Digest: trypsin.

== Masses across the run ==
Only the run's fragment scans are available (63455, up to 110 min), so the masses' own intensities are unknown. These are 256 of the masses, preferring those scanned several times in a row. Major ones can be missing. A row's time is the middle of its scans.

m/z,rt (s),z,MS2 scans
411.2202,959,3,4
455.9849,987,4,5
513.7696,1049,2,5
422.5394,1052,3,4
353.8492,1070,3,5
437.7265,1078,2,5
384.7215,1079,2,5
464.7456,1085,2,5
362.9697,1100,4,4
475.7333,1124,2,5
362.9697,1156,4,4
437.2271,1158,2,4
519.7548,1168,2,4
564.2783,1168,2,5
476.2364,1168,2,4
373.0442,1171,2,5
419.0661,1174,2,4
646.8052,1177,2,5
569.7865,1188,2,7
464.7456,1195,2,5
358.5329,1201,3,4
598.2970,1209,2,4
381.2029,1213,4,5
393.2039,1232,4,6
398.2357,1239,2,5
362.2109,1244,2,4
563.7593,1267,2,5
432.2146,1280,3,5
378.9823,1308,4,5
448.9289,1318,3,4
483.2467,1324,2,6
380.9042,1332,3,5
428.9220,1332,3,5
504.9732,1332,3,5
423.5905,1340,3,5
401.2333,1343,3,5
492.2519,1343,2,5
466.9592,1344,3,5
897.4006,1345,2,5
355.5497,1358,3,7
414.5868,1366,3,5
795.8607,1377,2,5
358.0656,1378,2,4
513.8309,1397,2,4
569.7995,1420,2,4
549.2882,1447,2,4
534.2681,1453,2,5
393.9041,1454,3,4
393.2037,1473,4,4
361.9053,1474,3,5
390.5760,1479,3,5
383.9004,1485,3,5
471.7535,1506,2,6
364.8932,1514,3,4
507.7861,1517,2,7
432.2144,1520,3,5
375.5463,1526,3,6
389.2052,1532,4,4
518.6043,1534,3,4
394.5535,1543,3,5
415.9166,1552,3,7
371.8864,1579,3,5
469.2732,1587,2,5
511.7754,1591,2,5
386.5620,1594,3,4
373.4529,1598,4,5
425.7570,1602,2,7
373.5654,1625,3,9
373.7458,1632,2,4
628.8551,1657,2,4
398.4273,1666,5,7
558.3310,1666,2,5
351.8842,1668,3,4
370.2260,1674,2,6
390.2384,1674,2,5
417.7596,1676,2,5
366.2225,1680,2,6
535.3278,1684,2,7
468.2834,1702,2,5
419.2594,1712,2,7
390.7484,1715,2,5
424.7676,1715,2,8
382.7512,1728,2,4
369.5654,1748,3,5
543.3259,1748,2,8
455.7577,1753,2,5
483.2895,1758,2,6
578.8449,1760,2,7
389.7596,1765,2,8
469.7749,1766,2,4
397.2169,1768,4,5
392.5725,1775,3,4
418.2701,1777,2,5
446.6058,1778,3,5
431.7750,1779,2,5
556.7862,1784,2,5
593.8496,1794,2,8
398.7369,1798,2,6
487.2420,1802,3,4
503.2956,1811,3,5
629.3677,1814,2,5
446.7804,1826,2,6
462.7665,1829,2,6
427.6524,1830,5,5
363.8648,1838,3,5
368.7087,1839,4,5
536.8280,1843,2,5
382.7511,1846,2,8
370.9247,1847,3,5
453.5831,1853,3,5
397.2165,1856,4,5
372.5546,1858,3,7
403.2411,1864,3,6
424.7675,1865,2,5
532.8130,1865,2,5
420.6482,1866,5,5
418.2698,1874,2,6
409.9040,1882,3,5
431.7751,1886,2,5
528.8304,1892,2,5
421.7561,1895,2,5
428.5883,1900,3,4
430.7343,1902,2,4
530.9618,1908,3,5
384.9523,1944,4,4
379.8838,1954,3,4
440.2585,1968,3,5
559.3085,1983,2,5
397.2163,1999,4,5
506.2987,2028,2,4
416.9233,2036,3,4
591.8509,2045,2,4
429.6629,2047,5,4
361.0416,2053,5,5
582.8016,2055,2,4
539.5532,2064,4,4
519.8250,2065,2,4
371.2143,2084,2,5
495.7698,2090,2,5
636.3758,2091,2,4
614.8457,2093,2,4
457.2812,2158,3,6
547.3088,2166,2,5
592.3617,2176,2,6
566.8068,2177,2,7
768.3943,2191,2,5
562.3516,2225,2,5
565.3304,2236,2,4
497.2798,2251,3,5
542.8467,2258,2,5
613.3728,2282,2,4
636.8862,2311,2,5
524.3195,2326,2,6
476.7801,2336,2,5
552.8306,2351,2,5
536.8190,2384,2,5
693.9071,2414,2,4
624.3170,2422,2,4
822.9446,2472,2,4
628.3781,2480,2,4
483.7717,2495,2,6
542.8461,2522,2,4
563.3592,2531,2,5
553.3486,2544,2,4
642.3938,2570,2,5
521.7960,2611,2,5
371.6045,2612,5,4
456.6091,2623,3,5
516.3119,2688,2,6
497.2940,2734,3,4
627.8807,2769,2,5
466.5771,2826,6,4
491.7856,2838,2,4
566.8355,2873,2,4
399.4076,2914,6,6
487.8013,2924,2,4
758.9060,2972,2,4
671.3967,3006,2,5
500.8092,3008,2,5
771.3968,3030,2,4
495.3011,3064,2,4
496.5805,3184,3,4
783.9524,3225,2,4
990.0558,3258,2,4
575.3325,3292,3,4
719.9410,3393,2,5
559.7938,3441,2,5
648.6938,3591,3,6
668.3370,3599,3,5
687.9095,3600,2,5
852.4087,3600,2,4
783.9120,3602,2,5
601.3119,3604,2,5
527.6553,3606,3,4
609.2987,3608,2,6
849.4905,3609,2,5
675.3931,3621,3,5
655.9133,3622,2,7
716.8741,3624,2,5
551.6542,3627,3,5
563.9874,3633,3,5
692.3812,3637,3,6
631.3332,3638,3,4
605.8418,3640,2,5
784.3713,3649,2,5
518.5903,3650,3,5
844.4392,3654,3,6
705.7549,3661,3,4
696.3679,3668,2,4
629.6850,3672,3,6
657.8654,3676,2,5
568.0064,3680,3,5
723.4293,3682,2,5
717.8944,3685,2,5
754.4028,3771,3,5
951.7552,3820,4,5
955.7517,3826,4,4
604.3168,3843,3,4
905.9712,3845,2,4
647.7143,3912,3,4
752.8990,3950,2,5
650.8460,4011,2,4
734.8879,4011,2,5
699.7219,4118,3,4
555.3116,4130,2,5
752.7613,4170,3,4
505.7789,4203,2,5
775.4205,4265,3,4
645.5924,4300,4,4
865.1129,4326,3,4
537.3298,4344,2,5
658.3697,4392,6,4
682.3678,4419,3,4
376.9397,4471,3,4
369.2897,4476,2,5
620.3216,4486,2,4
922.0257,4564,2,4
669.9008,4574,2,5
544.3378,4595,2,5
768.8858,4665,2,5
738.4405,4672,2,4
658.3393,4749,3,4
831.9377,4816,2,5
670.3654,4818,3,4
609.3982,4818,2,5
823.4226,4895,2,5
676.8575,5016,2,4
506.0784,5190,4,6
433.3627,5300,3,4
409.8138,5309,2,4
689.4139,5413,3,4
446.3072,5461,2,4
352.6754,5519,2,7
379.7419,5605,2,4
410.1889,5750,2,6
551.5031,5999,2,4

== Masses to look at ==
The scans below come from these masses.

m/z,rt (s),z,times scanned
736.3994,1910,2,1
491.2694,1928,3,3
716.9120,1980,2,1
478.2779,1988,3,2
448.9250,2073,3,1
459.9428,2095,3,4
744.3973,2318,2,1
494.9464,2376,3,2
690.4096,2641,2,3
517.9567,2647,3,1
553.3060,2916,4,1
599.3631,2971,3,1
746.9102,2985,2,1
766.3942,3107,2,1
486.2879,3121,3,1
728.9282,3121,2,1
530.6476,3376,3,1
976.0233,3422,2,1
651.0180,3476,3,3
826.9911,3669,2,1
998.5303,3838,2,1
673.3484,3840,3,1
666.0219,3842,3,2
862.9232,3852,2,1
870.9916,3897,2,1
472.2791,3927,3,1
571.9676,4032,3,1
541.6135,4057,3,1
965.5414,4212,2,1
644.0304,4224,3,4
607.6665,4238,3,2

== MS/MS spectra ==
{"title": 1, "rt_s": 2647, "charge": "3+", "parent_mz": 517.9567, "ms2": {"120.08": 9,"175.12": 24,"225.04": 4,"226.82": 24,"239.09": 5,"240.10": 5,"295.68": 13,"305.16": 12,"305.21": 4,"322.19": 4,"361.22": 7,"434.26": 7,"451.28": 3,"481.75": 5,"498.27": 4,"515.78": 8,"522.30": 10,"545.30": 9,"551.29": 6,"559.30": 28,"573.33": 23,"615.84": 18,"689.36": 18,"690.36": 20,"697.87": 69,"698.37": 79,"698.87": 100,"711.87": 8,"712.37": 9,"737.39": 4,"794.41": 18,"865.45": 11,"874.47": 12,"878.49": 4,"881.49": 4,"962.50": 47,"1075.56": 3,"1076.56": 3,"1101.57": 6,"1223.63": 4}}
Peak assignments:
- 175.12: y1 +R
- 322.19: y2 +F
- 522.30: y4 +SL
- 737.39: y6 +SQ
- 794.41: y7 +G
- 865.45: y8 +A
- 962.50: y9 +P
- 481.75: y9^2+
- 434.26: b1 +(tmtpro)-E
- 295.68: b2^2+ +R
- 515.78: b7^2+
- 559.30: b8^2+ +S
- 615.84: b9^2+ +L
- 305.16: y2-NH3
- 1101.57: y10-NH3
- 551.29: y10-NH3^2+
- 573.33: b2-NH3
- 120.08: immonium F
- 305.21: tag ion
Assignment: (tmtpro)-ERPAGSQSLFR [99%]

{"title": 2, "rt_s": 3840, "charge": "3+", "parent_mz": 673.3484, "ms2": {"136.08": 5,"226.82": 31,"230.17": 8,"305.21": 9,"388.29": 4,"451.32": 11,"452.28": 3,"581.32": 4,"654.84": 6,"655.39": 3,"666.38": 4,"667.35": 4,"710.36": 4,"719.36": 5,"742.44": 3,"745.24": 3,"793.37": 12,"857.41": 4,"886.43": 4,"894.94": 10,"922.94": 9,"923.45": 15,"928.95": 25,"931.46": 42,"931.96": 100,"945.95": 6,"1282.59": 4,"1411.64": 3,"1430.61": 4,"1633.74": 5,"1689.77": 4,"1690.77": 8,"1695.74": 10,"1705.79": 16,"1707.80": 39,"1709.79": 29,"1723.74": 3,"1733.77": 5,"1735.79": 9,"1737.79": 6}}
Peak assignments:
- 451.32: y1 +K(tmtpro)
- 742.44: y3 +YQ
- 654.84: y8^2+
- 719.36: y9^2+ +E
- 452.28: b1 +(tmtpro)-F
- 581.32: b2 +E
- 710.36: b3 +E
- 667.35: p-H2O^3+
- 136.08: immonium Y
- 305.21: tag ion
Assignment: (tmtpro)-FEELNSTEYQK(tmtpro) with a sodium ion in place of a proton (+21.982 Da); the site is not settled [35%]

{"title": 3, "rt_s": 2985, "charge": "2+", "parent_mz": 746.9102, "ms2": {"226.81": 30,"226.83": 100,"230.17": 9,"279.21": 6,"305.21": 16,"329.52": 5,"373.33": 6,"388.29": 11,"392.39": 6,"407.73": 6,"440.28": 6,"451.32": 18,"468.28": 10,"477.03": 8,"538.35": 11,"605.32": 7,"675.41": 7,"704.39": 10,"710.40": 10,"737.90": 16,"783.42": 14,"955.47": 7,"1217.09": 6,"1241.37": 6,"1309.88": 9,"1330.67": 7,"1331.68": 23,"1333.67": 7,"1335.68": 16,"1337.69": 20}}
Peak assignments:
- 451.32: y1 +K(tmtpro)
- 538.35: y2 +S
- 710.40: y4 +GD
- 468.28: b1 +(tmtpro)-Y
- 783.42: b4 +LSD
- 955.47: b6 +GD
- 440.28: a1
- 737.90: p-H2O^2+
- 305.21: tag ion
Assignment: (tmtpro)-YLSDGDSK(tmtpro) [95%]

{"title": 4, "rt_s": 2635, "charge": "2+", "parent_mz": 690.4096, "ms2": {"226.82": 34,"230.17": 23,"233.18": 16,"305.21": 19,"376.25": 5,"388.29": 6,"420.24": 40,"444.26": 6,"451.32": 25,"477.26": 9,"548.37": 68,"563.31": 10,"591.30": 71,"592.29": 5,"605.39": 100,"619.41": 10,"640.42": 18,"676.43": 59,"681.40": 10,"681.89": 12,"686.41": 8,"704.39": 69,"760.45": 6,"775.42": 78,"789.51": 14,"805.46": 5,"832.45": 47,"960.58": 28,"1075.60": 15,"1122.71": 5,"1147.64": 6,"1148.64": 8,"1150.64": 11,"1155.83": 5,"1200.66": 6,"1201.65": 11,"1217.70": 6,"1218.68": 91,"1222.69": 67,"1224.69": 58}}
Peak assignments:
- 451.32: y1 +K(tmtpro)
- 548.37: y2 +P
- 605.39: y3 +G
- 676.43: y4 +A
- 789.51: y5 +I
- 960.58: y7 +GN
- 420.24: b1 +(tmtpro)-D
- 477.26: b2 +G
- 591.30: b3 +N
- 704.39: b4 +I
- 775.42: b5 +A
- 832.45: b6 +G
- 563.31: a3
- 681.40: p-H2O^2+
- 681.89: p-NH3^2+
- 305.21: tag ion
Assignment: (tmtpro)-DGNIAGPK(tmtpro) [99%]

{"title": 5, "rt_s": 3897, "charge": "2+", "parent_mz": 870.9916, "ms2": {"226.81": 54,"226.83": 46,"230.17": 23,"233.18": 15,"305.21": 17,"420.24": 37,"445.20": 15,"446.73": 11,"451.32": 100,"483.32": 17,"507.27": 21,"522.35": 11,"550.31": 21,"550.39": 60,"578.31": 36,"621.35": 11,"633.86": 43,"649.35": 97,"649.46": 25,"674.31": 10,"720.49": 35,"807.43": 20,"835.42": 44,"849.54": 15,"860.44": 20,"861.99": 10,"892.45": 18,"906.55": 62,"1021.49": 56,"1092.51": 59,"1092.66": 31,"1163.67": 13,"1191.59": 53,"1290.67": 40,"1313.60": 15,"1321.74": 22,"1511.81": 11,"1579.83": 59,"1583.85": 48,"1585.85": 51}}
Peak assignments:
- 451.32: y1 +K(tmtpro)
- 550.39: y2 +V
- 649.46: y3 +V
- 720.49: y4 +A
- 849.54: y5 +E
- 906.55: y6 +G
- 1163.67: y8 +AW
- 1321.74: y10 +SA
- 420.24: b1 +(tmtpro)-D
- 507.27: b2 +S
- 578.31: b3 +A
- 649.35: b4 +A
- 835.42: b5 +W
- 892.45: b6 +G
- 1021.49: b7 +E
- 1191.59: b9 +AV
- 1290.67: b10 +V
- 550.31: a3
- 621.35: a4
- 807.43: a5
- 861.99: p-H2O^2+
- 305.21: tag ion
Assignment: (tmtpro)-DSAAWGEAVVK(tmtpro) [99%]

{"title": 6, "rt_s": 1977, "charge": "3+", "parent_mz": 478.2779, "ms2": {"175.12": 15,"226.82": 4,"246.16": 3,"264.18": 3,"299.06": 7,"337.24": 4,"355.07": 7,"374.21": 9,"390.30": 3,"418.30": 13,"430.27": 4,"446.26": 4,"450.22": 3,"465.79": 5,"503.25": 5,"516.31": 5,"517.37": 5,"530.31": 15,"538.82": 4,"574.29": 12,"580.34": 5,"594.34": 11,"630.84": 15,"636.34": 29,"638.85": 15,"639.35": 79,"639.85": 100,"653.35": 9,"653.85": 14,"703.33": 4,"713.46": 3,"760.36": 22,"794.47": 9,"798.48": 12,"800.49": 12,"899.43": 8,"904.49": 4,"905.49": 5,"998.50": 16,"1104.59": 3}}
Peak assignments:
- 175.12: y1 +R
- 246.16: y2 +A
- 374.21: y3 +Q
- 503.25: y4 +E
- 574.29: y5 +A
- 703.33: y6 +E
- 760.36: y7 +G
- 418.30: b1 +(tmtpro)-I
- 517.37: b2 +V
- 337.24: b3^2+ +R
- 430.27: b5^2+ +GE
- 465.79: b6^2+ +A
- 530.31: b7^2+ +E
- 594.34: b8^2+ +Q
- 899.43: y8-NH3
- 450.22: y8-NH3^2+
- 998.50: y9-NH3
- 713.46: b4-NH3
- 390.30: a1
Assignment: (tmtpro)-IVRGEAEQAR [99%]

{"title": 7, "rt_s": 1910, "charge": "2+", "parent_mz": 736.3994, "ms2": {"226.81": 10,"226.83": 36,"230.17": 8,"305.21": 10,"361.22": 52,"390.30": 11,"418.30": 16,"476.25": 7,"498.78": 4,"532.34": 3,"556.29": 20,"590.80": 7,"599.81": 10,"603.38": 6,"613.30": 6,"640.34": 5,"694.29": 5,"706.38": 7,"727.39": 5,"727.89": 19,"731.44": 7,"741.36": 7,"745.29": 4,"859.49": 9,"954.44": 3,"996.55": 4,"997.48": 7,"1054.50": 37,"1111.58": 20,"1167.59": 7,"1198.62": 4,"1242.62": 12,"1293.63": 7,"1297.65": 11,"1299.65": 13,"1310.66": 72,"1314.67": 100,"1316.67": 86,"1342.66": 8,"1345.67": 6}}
Peak assignments:
- 361.22: y3 +SVR
- 476.25: y4 +D
- 613.30: y5 +H
- 741.36: y6 +Q
- 997.48: y9 +GAQ
- 1054.50: y10 +G
- 418.30: b1 +(tmtpro)-L
- 532.34: b3 +GG
- 603.38: b4 +A
- 731.44: b5 +Q
- 859.49: b6 +Q
- 996.55: b7 +H
- 498.78: b7^2+
- 1111.58: b8 +D
- 556.29: b8^2+
- 1198.62: b9 +S
- 599.81: b9^2+
- 590.80: b9-H2O^2+
- 640.34: b10-H2O^2+
- 390.30: a1
- 727.39: p-H2O^2+
- 727.89: p-NH3^2+
- 305.21: tag ion
Assignment: (tmtpro)-LGGAQQHDSVR [99%]

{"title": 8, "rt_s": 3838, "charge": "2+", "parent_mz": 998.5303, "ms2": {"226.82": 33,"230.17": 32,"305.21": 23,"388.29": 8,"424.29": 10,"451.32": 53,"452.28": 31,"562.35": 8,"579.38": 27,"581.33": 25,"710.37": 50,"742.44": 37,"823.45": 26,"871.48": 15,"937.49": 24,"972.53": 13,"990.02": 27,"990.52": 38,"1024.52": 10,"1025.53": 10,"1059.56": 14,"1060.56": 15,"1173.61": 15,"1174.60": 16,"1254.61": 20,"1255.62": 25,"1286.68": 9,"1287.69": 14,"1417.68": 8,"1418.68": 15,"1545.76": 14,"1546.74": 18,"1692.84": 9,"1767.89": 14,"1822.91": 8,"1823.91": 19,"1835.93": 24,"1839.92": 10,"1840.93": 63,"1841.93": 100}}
Peak assignments:
- 451.32: y1 +K(tmtpro)
- 579.38: y2 +Q
- 742.44: y3 +Y
- 871.48: y4 +E
- 972.53: y5 +T
- 1059.56: y6 +S
- 1173.61: y7 +N
- 1286.68: y8 +L
- 452.28: b1 +(tmtpro)-F
- 581.33: b2 +E
- 710.37: b3 +E
- 823.45: b4 +L
- 937.49: b5 +N
- 1024.52: b6 +S
- 1254.61: b8 +TE
- 1417.68: b9 +Y
- 562.35: y2-NH3
- 424.29: a1
- 990.02: p-NH3^2+
- 305.21: tag ion
- 990.52: p-NH3^2+ iso1
- 1025.53: b6 iso1
- 1060.56: y6 iso1
- 1174.60: y7 iso1
- 1255.62: b8 iso1
- 1287.69: y8 iso1
Assignment: (tmtpro)-FEELNSTEYQK(tmtpro) [99%]

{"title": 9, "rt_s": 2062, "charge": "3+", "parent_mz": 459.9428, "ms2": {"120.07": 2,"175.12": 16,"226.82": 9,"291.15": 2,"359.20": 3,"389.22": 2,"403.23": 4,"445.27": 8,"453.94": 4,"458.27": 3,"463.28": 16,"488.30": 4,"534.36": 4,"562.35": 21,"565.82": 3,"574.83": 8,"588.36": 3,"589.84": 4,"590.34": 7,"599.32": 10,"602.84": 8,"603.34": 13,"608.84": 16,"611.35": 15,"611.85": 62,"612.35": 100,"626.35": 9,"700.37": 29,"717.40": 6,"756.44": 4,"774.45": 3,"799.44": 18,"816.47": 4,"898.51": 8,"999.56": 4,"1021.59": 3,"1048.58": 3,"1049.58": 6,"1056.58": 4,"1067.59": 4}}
Peak assignments:
- 175.12: y1 +R
- 403.23: y3 +VE
- 717.40: y6 +TGR
- 359.20: y6^2+
- 816.47: y7 +V
- 458.27: y8^2+ +V
- 463.28: b2 +(tmtpro)-GT
- 562.35: b3 +V
- 488.30: b7^2+
- 599.32: y5-NH3
- 700.37: y6-NH3
- 799.44: y7-NH3
- 898.51: y8-NH3
- 999.56: y9-NH3
- 445.27: b2-H2O
- 534.36: a3
- 453.94: p-H2O^3+
Assignment: (tmtpro)-GTVVTGRVER [99%]

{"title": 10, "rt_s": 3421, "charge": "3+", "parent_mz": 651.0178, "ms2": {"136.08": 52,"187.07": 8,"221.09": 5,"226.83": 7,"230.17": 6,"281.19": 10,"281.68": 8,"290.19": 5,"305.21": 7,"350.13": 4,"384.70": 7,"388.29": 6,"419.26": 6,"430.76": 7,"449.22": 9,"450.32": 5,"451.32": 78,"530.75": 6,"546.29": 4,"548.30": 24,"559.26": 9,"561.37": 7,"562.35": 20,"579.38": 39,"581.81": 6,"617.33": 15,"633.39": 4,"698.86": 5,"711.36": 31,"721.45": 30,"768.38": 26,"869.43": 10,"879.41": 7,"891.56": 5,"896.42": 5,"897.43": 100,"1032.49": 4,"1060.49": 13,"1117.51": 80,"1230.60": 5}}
Peak assignments:
- 451.32: y1 +K(tmtpro)
- 579.38: y2 +Q
- 290.19: y2^2+
- 721.45: y4 +AA
- 891.56: y6 +GL
- 419.26: b1 +(tmtpro)-N
- 548.30: b2 +E
- 711.36: b3 +Y
- 768.38: b4 +G
- 897.43: b5 +E
- 1060.49: b6 +Y
- 1117.51: b7 +G
- 1230.60: b8 +L
- 561.37: y2-H2O
- 562.35: y2-NH3
- 281.68: y2-NH3^2+
- 633.39: y3-NH3
- 879.41: b5-H2O
- 869.43: a5
- 1032.49: a6
- 187.07: internal GE
- 221.09: internal YG
- 350.13: internal EYG
- 136.08: immonium Y
- 305.21: tag ion
Assignment: (tmtpro)-NEYGEYGLAAQK(tmtpro) [99%]

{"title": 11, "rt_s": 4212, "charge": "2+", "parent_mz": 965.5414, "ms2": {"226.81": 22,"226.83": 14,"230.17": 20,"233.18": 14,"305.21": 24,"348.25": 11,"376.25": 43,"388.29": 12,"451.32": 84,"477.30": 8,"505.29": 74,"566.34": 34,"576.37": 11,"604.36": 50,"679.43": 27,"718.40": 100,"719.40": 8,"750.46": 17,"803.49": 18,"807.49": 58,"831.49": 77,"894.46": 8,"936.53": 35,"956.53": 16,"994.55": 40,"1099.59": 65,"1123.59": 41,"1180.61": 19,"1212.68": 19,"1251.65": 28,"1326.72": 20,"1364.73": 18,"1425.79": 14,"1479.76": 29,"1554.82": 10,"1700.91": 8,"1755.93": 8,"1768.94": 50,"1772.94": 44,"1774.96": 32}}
Peak assignments:
- 451.32: y1 +K(tmtpro)
- 566.34: y2 +D
- 679.43: y3 +L
- 750.46: y4 +A
- 807.49: y5 +G
- 936.53: y6 +E
- 1099.59: y7 +Y
- 1212.68: y8 +I
- 1326.72: y9 +N
- 1425.79: y10 +V
- 1554.82: y11 +E
- 376.25: b1 +(tmtpro)-A
- 505.29: b2 +E
- 604.36: b3 +V
- 718.40: b4 +N
- 831.49: b5 +I
- 994.55: b6 +Y
- 1123.59: b7 +E
- 1180.61: b8 +G
- 1251.65: b9 +A
- 1364.73: b10 +L
- 1479.76: b11 +D
- 348.25: a1
- 477.30: a2
- 576.37: a3
- 803.49: a5
- 956.53: p-H2O^2+
- 305.21: tag ion
Assignment: (tmtpro)-AEVNIYEGALDK(tmtpro) [99%]

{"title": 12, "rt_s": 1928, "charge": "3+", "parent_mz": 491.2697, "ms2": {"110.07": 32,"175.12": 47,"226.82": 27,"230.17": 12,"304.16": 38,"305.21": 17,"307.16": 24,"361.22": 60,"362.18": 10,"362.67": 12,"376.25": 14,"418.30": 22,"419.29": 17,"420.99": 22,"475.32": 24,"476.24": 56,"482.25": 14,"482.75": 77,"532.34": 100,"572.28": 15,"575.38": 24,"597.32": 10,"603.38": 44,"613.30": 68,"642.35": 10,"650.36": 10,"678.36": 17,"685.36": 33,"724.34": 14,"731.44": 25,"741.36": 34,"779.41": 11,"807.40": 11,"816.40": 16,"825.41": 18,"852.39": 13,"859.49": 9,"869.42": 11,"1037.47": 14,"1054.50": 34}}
The same neutral mass as scan 7, in a different charge state and at about the same time. The peaks in common include scan 7's b4, b5, b6, y3, y4, y5, y6 and y10.
Peak assignments:
- 175.12: y1 +R
- 361.22: y3 +SV
- 476.24: y4 +D
- 613.30: y5 +H
- 307.16: y5^2+
- 741.36: y6 +Q
- 869.42: y7 +Q
- 1054.50: y10 +GGA
- 418.30: b1 +(tmtpro)-L
- 475.32: b2 +G
- 532.34: b3 +G
- 603.38: b4 +A
- 731.44: b5 +Q
- 859.49: b6 +Q
- 724.34: y6-NH3
- 362.18: y6-H2O^2+
- 362.67: y6-NH3^2+
- 852.39: y7-NH3
- 1037.47: y10-NH3
- 575.38: a4
- 110.07: immonium H
- 305.21: tag ion
Assignment: (tmtpro)-LGGAQQHDSVR [99%]

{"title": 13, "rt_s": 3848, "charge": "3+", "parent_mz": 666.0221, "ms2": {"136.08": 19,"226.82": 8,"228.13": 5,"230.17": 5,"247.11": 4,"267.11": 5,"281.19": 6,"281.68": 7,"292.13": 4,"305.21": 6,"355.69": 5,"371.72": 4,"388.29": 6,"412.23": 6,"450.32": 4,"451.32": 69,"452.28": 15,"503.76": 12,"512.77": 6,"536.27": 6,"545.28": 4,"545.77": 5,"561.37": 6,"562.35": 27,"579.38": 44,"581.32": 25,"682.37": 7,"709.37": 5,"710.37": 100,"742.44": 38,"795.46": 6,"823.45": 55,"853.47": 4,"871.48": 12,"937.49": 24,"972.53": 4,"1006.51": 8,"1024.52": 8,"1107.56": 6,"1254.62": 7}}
Same neutral mass as scan 8, at another charge and at about the same time. Recurring here: that scan's b5, b6, b8, y1, y2, y3, y4 and y5.
Peak assignments:
- 451.32: y1 +K(tmtpro)
- 579.38: y2 +Q
- 742.44: y3 +Y
- 371.72: y3^2+
- 871.48: y4 +E
- 972.53: y5 +T
- 452.28: b1 +(tmtpro)-F
- 581.32: b2 +E
- 710.37: b3 +E
- 823.45: b4 +L
- 937.49: b5 +N
- 1024.52: b6 +S
- 1254.62: b8 +TE
- 561.37: y2-H2O
- 562.35: y2-NH3
- 281.68: y2-NH3^2+
- 853.47: y4-H2O
- 1006.51: b6-H2O
- 1107.56: b7-H2O
- 682.37: a3
- 795.46: a4
- 228.13: internal LN
- 292.13: internal YQ
- 136.08: immonium Y
- 305.21: tag ion
Assignment: (tmtpro)-FEELNSTEYQK(tmtpro) [99%]

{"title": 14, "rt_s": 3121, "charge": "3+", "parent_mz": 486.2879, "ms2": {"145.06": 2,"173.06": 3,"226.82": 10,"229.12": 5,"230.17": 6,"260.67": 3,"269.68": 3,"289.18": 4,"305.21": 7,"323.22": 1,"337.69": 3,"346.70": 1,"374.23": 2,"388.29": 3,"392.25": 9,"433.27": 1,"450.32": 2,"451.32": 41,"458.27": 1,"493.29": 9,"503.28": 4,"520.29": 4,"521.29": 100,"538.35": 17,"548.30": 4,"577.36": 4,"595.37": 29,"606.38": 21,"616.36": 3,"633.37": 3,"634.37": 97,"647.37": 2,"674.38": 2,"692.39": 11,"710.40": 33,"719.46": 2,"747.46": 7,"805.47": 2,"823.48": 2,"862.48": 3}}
Peak assignments:
- 451.32: y1 +K(tmtpro)
- 538.35: y2 +S
- 269.68: y2^2+
- 595.37: y3 +G
- 710.40: y4 +D
- 823.48: y5 +I
- 392.25: b1 +(tmtpro)-S
- 521.29: b2 +E
- 634.37: b3 +I
- 747.46: b4 +I
- 862.48: b5 +D
- 260.67: y2-H2O^2+
- 577.36: y3-H2O
- 289.18: y3-H2O^2+
- 692.39: y4-H2O
- 346.70: y4-H2O^2+
- 805.47: y5-H2O
- 503.28: b2-H2O
- 616.36: b3-H2O
- 493.29: a2
- 606.38: a3
- 719.46: a4
- 145.06: internal GS
- 173.06: internal DG
- 229.12: internal ID
- 305.21: tag ion
Assignment: (tmtpro)-SEIIDGSK(tmtpro) [99%]

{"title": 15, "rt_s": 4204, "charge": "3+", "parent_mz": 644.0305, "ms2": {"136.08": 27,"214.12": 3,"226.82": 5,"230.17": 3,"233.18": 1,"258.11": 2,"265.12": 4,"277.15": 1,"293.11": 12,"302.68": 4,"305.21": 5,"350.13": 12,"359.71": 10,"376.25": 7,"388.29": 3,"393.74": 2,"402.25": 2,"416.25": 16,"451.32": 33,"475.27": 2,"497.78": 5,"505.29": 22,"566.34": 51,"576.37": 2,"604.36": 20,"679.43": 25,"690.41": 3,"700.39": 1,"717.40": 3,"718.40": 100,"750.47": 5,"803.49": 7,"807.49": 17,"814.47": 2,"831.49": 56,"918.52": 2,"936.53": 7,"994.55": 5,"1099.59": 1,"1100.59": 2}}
Same neutral mass as scan 11, in a different charge state and at about the same time. The peaks in common include that scan's b6, y1, y2, y3, y4, y5, y6 and y7.
Peak assignments:
- 451.32: y1 +K(tmtpro)
- 566.34: y2 +D
- 679.43: y3 +L
- 750.47: y4 +A
- 807.49: y5 +G
- 936.53: y6 +E
- 1099.59: y7 +Y
- 376.25: b1 +(tmtpro)-A
- 505.29: b2 +E
- 604.36: b3 +V
- 718.40: b4 +N
- 831.49: b5 +I
- 994.55: b6 +Y
- 918.52: y6-H2O
- 700.39: b4-H2O
- 814.47: b5-NH3
- 576.37: a3
- 690.41: a4
- 803.49: a5
- 214.12: internal VN
- 258.11: internal EGA
- 265.12: internal YE-CO
- 277.15: internal IY
- 293.11: internal YE
- 350.13: internal YEG
- 136.08: immonium Y
- 305.21: tag ion
- 1100.59: y7 iso1
Assignment: (tmtpro)-AEVNIYEGALDK(tmtpro) [99%]

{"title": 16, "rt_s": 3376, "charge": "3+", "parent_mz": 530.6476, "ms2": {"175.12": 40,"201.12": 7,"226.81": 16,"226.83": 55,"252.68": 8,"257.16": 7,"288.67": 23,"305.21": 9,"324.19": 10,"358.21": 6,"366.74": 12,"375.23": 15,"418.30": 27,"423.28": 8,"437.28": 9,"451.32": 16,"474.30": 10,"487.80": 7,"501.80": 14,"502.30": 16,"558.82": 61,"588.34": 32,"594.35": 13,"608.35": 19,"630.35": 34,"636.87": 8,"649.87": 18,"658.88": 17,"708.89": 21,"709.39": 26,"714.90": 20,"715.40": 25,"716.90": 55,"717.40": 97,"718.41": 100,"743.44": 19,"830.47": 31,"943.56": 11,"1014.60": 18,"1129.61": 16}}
Peak assignments:
- 175.12: y1 +R
- 375.23: y3 +TV
- 474.30: y4 +V
- 588.34: y5 +N
- 830.47: y7 +LE
- 943.56: y8 +L
- 1014.60: y9 +A
- 1129.61: y10 +D
- 288.67: b2^2+ +(tmtpro)-RD
- 324.19: b3^2+ +A
- 437.28: b5^2+ +LL
- 501.80: b6^2+ +E
- 558.82: b7^2+ +N
- 608.35: b8^2+ +V
- 658.88: b9^2+ +T
- 257.16: y2-NH3
- 358.21: y3-NH3
- 630.35: b3-NH3
- 743.44: b4-NH3
- 649.87: b9-H2O^2+
- 201.12: internal VT
- 305.21: tag ion
- 502.30: b6^2+ iso1
Assignment: (tmtpro)-RDALLENVTVR [99%]

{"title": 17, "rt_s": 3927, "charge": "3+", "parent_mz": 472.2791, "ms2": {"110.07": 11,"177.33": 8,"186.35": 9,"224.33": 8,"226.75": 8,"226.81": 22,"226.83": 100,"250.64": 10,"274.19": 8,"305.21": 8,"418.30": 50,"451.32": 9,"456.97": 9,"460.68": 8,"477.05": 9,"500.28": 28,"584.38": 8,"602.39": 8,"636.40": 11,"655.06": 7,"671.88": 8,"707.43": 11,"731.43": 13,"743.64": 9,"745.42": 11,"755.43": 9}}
Peak assignments:
- 274.19: y2 +VR
- 500.28: y4 +PE
- 250.64: y4^2+
- 418.30: b1 +(tmtpro)-I
- 602.39: b3 +PS
- 731.43: b4 +E
- 584.38: b3-H2O
- 305.21: tag ion
Assignment: (tmtpro)-IPSEALPEVR [98%]

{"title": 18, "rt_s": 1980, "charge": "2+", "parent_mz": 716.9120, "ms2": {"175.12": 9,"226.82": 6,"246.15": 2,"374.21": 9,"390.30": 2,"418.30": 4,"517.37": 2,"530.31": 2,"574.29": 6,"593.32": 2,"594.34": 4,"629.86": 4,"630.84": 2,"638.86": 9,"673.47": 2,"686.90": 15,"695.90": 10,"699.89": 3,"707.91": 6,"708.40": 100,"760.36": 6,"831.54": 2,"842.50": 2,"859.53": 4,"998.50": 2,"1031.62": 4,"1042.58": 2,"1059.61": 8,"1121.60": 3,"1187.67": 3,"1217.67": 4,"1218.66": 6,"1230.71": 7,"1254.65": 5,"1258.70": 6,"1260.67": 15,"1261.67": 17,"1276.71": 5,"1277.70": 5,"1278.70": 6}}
Same neutral mass as scan 6, at another charge and at about the same time. Shared peaks include that scan's b2, b7^2+, b8^2+, y1, y2, y3, y5 and y7.
Peak assignments:
- 175.12: y1 +R
- 246.15: y2 +A
- 374.21: y3 +Q
- 574.29: y5 +AE
- 760.36: y7 +GE
- 418.30: b1 +(tmtpro)-I
- 517.37: b2 +V
- 673.47: b3 +R
- 859.53: b5 +GE
- 1059.61: b7 +AE
- 530.31: b7^2+
- 1187.67: b8 +Q
- 594.34: b8^2+
- 1258.70: b9 +A
- 629.86: b9^2+
- 998.50: y9-NH3
- 842.50: b5-NH3
- 1042.58: b7-NH3
- 390.30: a1
- 831.54: a5
- 1031.62: a7
- 1230.71: a9
- 707.91: p-H2O^2+
- 708.40: p-NH3^2+
Assignment: (tmtpro)-IVRGEAEQAR [99%]

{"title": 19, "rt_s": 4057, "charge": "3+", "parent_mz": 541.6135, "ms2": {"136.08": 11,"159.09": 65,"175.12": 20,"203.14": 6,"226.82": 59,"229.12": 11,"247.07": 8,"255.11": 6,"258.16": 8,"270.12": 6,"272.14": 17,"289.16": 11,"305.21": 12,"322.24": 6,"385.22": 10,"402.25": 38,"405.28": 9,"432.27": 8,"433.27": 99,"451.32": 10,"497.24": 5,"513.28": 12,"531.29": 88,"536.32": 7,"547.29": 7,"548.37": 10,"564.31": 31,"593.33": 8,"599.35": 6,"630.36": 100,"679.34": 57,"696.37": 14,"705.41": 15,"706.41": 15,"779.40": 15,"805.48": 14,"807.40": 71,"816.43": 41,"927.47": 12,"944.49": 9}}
Peak assignments:
- 175.12: y1 +R
- 289.16: y2 +N
- 402.25: y3 +L
- 531.29: y4 +E
- 630.36: y5 +V
- 816.43: y6 +W
- 944.49: y7 +Q
- 433.27: b1 +(tmtpro)-Q
- 564.31: b2 +M
- 679.34: b3 +D
- 807.40: b4 +Q
- 272.14: y2-NH3
- 385.22: y3-NH3
- 513.28: y4-H2O
- 927.47: y7-NH3
- 547.29: b2-NH3
- 405.28: a1
- 536.32: a2
- 779.40: a4
- 229.12: internal VE
- 247.07: internal MD
- 159.09: immonium W
- 305.21: tag ion
Assignment: (tmtpro)-QMDQWVELNR [99%]

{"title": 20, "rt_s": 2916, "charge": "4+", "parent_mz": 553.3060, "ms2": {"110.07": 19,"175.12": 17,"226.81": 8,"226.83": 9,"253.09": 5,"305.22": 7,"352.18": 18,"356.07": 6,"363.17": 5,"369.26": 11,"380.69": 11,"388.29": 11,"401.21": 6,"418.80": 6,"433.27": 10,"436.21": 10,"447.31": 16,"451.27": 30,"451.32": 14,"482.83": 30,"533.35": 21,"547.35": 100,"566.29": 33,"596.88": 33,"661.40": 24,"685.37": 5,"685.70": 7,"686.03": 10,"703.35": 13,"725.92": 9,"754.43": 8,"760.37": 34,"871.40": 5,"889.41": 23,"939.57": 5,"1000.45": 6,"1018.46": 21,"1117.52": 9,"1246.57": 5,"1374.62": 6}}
Peak assignments:
- 175.12: y1 +R
- 451.27: y3 +YI
- 566.29: y4 +D
- 703.35: y5 +H
- 352.18: y5^2+
- 760.37: y6 +G
- 380.69: y6^2+
- 889.41: y7 +E
- 1018.46: y8 +E
- 1117.52: y9 +V
- 1246.57: y10 +E
- 1374.62: y12 +GA
- 369.26: b1^2+ +(tmtpro)-K(tmtpro)
- 418.80: b2^2+ +V
- 447.31: b3^2+ +G
- 482.83: b4^2+ +A
- 547.35: b5^2+ +E
- 596.88: b6^2+ +V
- 661.40: b7^2+ +E
- 725.92: b8^2+ +E
- 754.43: b9^2+ +G
- 871.40: y7-H2O
- 436.21: y7-H2O^2+
- 1000.45: y8-H2O
- 253.09: internal HD
- 110.07: immonium H
- 305.22: tag ion
Assignment: (tmtpro)-K(tmtpro)VGAEVEEGHDYIR [99%]

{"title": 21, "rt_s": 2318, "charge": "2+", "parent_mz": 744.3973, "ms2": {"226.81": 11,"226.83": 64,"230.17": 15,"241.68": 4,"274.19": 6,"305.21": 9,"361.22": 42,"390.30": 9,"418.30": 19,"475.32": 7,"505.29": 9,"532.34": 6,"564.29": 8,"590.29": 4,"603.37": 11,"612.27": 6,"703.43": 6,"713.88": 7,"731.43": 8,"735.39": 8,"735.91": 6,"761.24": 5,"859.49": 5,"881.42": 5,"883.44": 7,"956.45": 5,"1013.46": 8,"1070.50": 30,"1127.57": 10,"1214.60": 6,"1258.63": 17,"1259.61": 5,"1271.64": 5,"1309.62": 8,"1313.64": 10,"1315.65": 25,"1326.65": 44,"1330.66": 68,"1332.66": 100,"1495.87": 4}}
Relative to scan 12, the neutral mass is about 15.99 Da heavier. Shared peaks include scan 12's b1, b2, b3, b4, b5, b6 and y3. Shifted by that mass: scan 12's y10 to 1070.50.
Peak assignments:
- 274.19: y2 +VR
- 361.22: y3 +S
- 956.45: y8
- 1013.46: y9 +G
- 1070.50: y10 +G
- 418.30: b1 +(tmtpro)-L
- 475.32: b2 +G
- 532.34: b3 +G
- 603.37: b4 +A
- 731.43: b5 +Q
- 859.49: b6 +Q
- 1127.57: b8 +H(ox)D
- 564.29: b8^2+
- 1214.60: b9 +S
- 612.27: y5-NH3
- 390.30: a1
- 735.39: p-H2O^2+
- 305.21: tag ion
Assignment: (tmtpro)-LGGAQQH(ox)DSVR [75%]

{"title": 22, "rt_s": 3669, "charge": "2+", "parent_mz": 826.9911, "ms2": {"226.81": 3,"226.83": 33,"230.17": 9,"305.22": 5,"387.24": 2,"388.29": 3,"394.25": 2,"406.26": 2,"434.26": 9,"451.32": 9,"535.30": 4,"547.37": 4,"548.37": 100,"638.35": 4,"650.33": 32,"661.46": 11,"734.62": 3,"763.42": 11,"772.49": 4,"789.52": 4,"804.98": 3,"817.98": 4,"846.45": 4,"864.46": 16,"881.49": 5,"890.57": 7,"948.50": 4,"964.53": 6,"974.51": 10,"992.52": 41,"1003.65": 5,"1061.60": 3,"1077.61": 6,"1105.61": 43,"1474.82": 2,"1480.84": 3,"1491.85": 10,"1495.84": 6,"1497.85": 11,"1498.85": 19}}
Peak assignments:
- 451.32: y1 +K(tmtpro)
- 548.37: y2 +P
- 661.46: y3 +I
- 789.52: y4 +Q
- 890.57: y5 +T
- 1003.65: y6 +L
- 434.26: b1 +(tmtpro)-E
- 535.30: b2 +T
- 650.33: b3 +D
- 763.42: b4 +L
- 864.46: b5 +T
- 992.52: b6 +Q
- 1105.61: b7 +I
- 772.49: y4-NH3
- 846.45: b5-H2O
- 974.51: b6-H2O
- 406.26: a1
- 964.53: a6
- 1077.61: a7
- 817.98: p-H2O^2+
- 305.22: tag ion
Assignment: (tmtpro)-ETDLTQIPK(tmtpro) [99%]

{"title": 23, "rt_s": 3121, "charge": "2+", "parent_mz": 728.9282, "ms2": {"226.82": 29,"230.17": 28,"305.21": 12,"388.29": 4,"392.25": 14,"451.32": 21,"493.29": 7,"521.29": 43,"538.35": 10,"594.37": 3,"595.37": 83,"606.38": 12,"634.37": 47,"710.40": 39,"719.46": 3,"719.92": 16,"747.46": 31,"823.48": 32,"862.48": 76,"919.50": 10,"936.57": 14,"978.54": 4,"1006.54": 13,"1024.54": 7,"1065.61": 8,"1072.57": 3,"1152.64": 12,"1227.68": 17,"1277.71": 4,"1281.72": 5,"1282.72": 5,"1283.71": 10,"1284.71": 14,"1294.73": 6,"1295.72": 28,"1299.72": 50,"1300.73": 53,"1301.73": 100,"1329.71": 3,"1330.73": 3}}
The same neutral mass as scan 14, at another charge and at about the same time. The peaks in common include that scan's b3, b4, b5, y1, y2, y3, y4 and y5.
Peak assignments:
- 451.32: y1 +K(tmtpro)
- 538.35: y2 +S
- 595.37: y3 +G
- 710.40: y4 +D
- 823.48: y5 +I
- 936.57: y6 +I
- 1065.61: y7 +E
- 392.25: b1 +(tmtpro)-S
- 521.29: b2 +E
- 634.37: b3 +I
- 747.46: b4 +I
- 862.48: b5 +D
- 919.50: b6 +G
- 1006.54: b7 +S
- 493.29: a2
- 606.38: a3
- 719.46: a4
- 978.54: a7
- 719.92: p-H2O^2+
- 305.21: tag ion
Assignment: (tmtpro)-SEIIDGSK(tmtpro) [99%]

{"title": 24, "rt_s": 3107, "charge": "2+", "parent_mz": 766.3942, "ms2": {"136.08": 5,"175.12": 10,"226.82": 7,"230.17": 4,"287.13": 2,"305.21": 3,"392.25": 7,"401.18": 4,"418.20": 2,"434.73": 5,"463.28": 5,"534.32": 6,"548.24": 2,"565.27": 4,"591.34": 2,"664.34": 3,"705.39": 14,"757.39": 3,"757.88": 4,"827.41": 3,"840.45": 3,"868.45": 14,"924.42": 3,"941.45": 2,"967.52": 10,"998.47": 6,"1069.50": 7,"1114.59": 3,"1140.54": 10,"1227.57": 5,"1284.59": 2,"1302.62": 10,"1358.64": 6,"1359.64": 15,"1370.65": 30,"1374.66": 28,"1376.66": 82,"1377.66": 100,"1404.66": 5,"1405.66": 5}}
Peak assignments:
- 175.12: y1 +R
- 418.20: y3 +NE
- 565.27: y4 +F
- 664.34: y5 +V
- 827.41: y6 +Y
- 941.45: y7 +N
- 998.47: y8 +G
- 1069.50: y9 +A
- 1140.54: y10 +A
- 392.25: b1 +(tmtpro)-S
- 463.28: b2 +A
- 534.32: b3 +A
- 591.34: b4 +G
- 705.39: b5 +N
- 868.45: b6 +Y
- 967.52: b7 +V
- 1114.59: b8 +F
- 287.13: y2-NH3
- 401.18: y3-NH3
- 548.24: y4-NH3
- 924.42: y7-NH3
- 840.45: a6
- 757.39: p-H2O^2+
- 757.88: p-NH3^2+
- 136.08: immonium Y
- 305.21: tag ion
Assignment: (tmtpro)-SAAGNYVFNER [99%]

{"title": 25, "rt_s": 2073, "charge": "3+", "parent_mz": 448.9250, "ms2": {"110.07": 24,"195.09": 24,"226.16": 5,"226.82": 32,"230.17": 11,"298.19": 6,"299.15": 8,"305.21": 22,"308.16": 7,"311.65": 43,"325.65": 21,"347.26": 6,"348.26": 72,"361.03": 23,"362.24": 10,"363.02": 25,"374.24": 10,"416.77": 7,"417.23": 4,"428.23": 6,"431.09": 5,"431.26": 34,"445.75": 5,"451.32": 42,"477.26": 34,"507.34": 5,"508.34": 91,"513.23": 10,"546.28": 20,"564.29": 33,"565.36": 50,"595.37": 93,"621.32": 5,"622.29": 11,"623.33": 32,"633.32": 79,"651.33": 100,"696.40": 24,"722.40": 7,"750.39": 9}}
Peak assignments:
- 451.32: y1 +K(tmtpro)
- 226.16: y1^2+
- 508.34: y2 +G
- 595.37: y3 +S
- 298.19: y3^2+
- 362.24: b1 +(tmtpro)-G
- 477.26: b2 +D
- 564.29: b3 +S
- 651.33: b4 +S
- 750.39: b5 +V
- 546.28: b3-H2O
- 633.32: b4-H2O
- 623.33: a4
- 722.40: a5
- 305.21: tag ion
Assignment: (tmtpro)-GDSSVSGK(tmtpro) [99%]

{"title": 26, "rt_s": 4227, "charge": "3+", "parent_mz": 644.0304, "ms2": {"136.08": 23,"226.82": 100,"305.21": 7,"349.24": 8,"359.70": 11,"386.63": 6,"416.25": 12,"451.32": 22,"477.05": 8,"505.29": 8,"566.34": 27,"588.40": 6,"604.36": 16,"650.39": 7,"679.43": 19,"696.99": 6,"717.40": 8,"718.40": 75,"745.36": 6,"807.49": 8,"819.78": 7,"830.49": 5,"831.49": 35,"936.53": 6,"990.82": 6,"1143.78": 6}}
The same precursor as scan 15 and at about the same time. The peaks in common include that scan's b3, b4, b5, y1, y2, y3, y5 and y6.
Peak assignments:
- 451.32: y1 +K(tmtpro)
- 566.34: y2 +D
- 679.43: y3 +L
- 807.49: y5 +GA
- 936.53: y6 +E
- 505.29: b2 +(tmtpro)-AE
- 604.36: b3 +V
- 718.40: b4 +N
- 831.49: b5 +I
- 136.08: immonium Y
- 305.21: tag ion
Assignment: (tmtpro)-AEVNIYEGALDK(tmtpro) [99%]

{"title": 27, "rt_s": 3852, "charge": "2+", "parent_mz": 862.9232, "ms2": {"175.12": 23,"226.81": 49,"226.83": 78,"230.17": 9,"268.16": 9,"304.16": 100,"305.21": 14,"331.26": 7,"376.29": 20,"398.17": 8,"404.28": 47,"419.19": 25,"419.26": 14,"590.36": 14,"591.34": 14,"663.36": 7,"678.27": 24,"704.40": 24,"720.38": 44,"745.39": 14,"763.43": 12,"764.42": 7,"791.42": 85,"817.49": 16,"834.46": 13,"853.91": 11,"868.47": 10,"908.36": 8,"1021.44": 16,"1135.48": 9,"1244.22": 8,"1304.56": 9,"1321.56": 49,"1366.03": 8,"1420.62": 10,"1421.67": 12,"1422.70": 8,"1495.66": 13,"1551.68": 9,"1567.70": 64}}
Peak assignments:
- 175.12: y1 +R
- 304.16: y2 +E
- 419.19: y3 +D
- 678.27: y6 +GSD
- 908.36: y8 +TE
- 1021.44: y9 +I
- 1135.48: y10 +N
- 1321.56: y11 +W
- 404.28: b1 +(tmtpro)-V
- 590.36: b2 +W
- 704.40: b3 +N
- 817.49: b4 +I
- 1421.67: b10
- 376.29: a1
- 853.91: p-H2O^2+
- 305.21: tag ion
Assignment: (tmtpro)-VWNITEGSDDER [99%]

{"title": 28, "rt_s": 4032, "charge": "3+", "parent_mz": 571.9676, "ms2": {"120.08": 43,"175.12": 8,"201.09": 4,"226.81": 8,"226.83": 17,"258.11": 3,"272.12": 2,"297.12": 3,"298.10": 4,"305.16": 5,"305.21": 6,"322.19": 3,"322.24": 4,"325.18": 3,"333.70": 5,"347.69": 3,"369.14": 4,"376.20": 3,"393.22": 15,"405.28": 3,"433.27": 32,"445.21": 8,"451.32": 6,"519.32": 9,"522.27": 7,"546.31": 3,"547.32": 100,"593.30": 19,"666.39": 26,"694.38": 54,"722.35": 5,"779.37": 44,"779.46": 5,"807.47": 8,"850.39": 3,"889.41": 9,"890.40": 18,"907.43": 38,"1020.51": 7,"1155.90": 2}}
Peak assignments:
- 175.12: y1 +R
- 322.19: y2 +F
- 393.22: y3 +A
- 522.27: y4 +E
- 593.30: y5 +A
- 722.35: y6 +E
- 779.37: y7 +G
- 907.43: y8 +Q
- 1020.51: y9 +I
- 433.27: b1 +(tmtpro)-Q
- 547.32: b2 +N
- 694.38: b3 +F
- 807.47: b4 +I
- 305.16: y2-NH3
- 376.20: y3-NH3
- 889.41: y8-H2O
- 890.40: y8-NH3
- 445.21: y8-H2O^2+
- 405.28: a1
- 519.32: a2
- 666.39: a3
- 201.09: internal EA
- 258.11: internal GEA
- 272.12: internal AEA
- 120.08: immonium F
- 305.21: tag ion
Assignment: (tmtpro)-QNFIQGEAEAFR [99%]

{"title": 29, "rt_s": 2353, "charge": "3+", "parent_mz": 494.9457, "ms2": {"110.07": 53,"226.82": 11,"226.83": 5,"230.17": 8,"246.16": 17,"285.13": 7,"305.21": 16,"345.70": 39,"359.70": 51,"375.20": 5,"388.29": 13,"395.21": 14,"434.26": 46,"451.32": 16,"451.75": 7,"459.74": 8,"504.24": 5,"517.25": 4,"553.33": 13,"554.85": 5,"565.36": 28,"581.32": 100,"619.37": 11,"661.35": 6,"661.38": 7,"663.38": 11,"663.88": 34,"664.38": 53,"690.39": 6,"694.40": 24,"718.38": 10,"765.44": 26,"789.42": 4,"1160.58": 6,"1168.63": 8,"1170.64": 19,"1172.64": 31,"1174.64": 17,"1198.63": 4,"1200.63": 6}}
Peak assignments:
- 451.32: y1 +K(tmtpro)
- 565.36: y2 +N
- 694.40: y3 +E
- 765.44: y4 +A
- 451.75: y5^2+ +H
- 434.26: b1 +(tmtpro)-E
- 581.32: b2 +F
- 718.38: b3 +H
- 359.70: b3^2+
- 789.42: b4 +A
- 395.21: b4^2+
- 459.74: b5^2+ +E
- 553.33: a2
- 690.39: a3
- 285.13: internal FH
- 110.07: immonium H
- 305.21: tag ion
Assignment: (tmtpro)-EFHAENK(tmtpro) [99%]

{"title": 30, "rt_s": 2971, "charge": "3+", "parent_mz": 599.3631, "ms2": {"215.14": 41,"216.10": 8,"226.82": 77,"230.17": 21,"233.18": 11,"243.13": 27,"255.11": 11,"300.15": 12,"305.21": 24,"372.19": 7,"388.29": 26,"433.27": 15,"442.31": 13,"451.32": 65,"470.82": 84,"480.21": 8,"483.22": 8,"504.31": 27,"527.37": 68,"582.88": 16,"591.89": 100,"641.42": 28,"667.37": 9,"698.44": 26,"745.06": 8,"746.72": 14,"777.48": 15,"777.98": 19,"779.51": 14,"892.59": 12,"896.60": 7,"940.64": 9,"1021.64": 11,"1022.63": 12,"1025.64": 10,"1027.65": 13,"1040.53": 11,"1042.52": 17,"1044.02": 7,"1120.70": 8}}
Peak assignments:
- 451.32: y1 +K(tmtpro)
- 442.31: y2^2+ +K(tmtpro)
- 940.64: y3 +G
- 470.82: y3^2+
- 527.37: y4^2+ +L
- 591.89: y5^2+ +E
- 641.42: y6^2+ +V
- 698.44: y7^2+ +N
- 777.48: y9^2+ +GT
- 243.13: b2 +LE
- 300.15: b3 +G
- 582.88: y5-H2O^2+
- 215.14: a2
- 216.10: internal TN
- 372.19: internal GTNV
- 305.21: tag ion
- 777.98: y9^2+ iso1
Assignment: LEGTNVELGK(tmtpro)K(tmtpro) [99%]

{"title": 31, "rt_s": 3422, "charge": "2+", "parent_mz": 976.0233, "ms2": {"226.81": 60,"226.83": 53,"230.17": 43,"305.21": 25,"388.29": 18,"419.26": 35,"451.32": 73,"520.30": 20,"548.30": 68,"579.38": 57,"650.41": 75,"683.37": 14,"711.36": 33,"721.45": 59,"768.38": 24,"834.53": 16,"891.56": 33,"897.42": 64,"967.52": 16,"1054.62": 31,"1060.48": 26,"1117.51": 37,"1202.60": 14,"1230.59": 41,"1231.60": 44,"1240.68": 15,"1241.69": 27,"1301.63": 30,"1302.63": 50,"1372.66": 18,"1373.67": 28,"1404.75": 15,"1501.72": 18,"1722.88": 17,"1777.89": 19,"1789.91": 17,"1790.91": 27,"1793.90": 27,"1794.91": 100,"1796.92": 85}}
The same neutral mass as scan 10, in a different charge state and at about the same time. The peaks in common include scan 10's b5, b6, b7, b8, y1, y2, y4 and y6.
Peak assignments:
- 451.32: y1 +K(tmtpro)
- 579.38: y2 +Q
- 650.41: y3 +A
- 721.45: y4 +A
- 834.53: y5 +L
- 891.56: y6 +G
- 1054.62: y7 +Y
- 1240.68: y9 +GE
- 419.26: b1 +(tmtpro)-N
- 548.30: b2 +E
- 711.36: b3 +Y
- 768.38: b4 +G
- 897.42: b5 +E
- 1060.48: b6 +Y
- 1117.51: b7 +G
- 1230.59: b8 +L
- 1301.63: b9 +A
- 1372.66: b10 +A
- 520.30: a2
- 683.37: a3
- 1202.60: a8
- 967.52: p-NH3^2+
- 305.21: tag ion
- 1231.60: b8 iso1
- 1373.67: b10 iso1
Assignment: (tmtpro)-NEYGEYGLAAQK(tmtpro) [99%]

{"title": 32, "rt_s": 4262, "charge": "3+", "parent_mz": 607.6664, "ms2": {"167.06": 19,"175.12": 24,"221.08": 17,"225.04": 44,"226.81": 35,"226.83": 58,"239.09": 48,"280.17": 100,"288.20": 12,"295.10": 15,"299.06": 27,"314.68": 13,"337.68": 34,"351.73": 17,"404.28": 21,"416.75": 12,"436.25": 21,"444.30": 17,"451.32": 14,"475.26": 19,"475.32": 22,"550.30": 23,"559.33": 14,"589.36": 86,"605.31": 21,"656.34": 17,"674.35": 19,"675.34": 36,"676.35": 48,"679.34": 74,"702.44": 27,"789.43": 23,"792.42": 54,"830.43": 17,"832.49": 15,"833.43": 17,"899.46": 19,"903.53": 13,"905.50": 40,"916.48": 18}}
Peak assignments:
- 175.12: y1 +R
- 288.20: y2 +L
- 444.30: y3 +R
- 559.33: y4 +D
- 280.17: y4^2+
- 674.35: y5 +N(deam)
- 337.68: y5^2+
- 916.48: y7 +IE
- 436.25: b1 +(tmtpro)-M
- 550.30: b2 +N
- 679.34: b3 +E
- 792.42: b4 +L
- 905.50: b5 +L
- 656.34: y5-H2O
- 899.46: y7-NH3
Assignment: (tmtpro)-MNELLIEN(deam)DRLR [50%]; else (tmtpro)-MNELLLEN(deam)DRLR [50%]
I/L variants: identical fragment masses.

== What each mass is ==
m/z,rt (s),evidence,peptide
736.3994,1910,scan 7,(tmtpro)-LGGAQQHDSVR
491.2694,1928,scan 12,(tmtpro)-LGGAQQHDSVR
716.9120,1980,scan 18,(tmtpro)-IVRGEAEQAR
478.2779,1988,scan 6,(tmtpro)-IVRGEAEQAR
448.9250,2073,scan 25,(tmtpro)-GDSSVSGK(tmtpro)
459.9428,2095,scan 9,(tmtpro)-GTVVTGRVER
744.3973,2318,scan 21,(tmtpro)-LGGAQQH(ox)DSVR (uncertain)
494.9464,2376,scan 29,(tmtpro)-EFHAENK(tmtpro)
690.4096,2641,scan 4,(tmtpro)-DGNIAGPK(tmtpro)
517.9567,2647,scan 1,(tmtpro)-ERPAGSQSLFR
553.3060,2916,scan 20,(tmtpro)-K(tmtpro)VGAEVEEGHDYIR
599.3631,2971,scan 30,LEGTNVELGK(tmtpro)K(tmtpro)
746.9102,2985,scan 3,(tmtpro)-YLSDGDSK(tmtpro)
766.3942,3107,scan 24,(tmtpro)-SAAGNYVFNER
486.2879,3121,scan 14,(tmtpro)-SEIIDGSK(tmtpro)
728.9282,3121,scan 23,(tmtpro)-SEIIDGSK(tmtpro)
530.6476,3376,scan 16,(tmtpro)-RDALLENVTVR
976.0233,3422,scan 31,(tmtpro)-NEYGEYGLAAQK(tmtpro)
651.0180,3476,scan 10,(tmtpro)-NEYGEYGLAAQK(tmtpro)
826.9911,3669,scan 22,(tmtpro)-ETDLTQIPK(tmtpro)
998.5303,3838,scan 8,(tmtpro)-FEELNSTEYQK(tmtpro)
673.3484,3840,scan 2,(tmtpro)-FEELNSTEYQK(tmtpro) with a sodium ion in place of a proton (+21.982 Da); the site is not settled (only a guess)
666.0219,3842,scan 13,(tmtpro)-FEELNSTEYQK(tmtpro)
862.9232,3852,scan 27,(tmtpro)-VWNITEGSDDER
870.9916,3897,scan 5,(tmtpro)-DSAAWGEAVVK(tmtpro)
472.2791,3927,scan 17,(tmtpro)-IPSEALPEVR
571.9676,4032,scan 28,(tmtpro)-QNFIQGEAEAFR
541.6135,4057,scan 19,(tmtpro)-QMDQWVELNR
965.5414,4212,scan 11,(tmtpro)-AEVNIYEGALDK(tmtpro)
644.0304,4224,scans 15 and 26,(tmtpro)-AEVNIYEGALDK(tmtpro)
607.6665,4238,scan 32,(tmtpro)-MNELLIEN(deam)DRLR (I or L uncertain)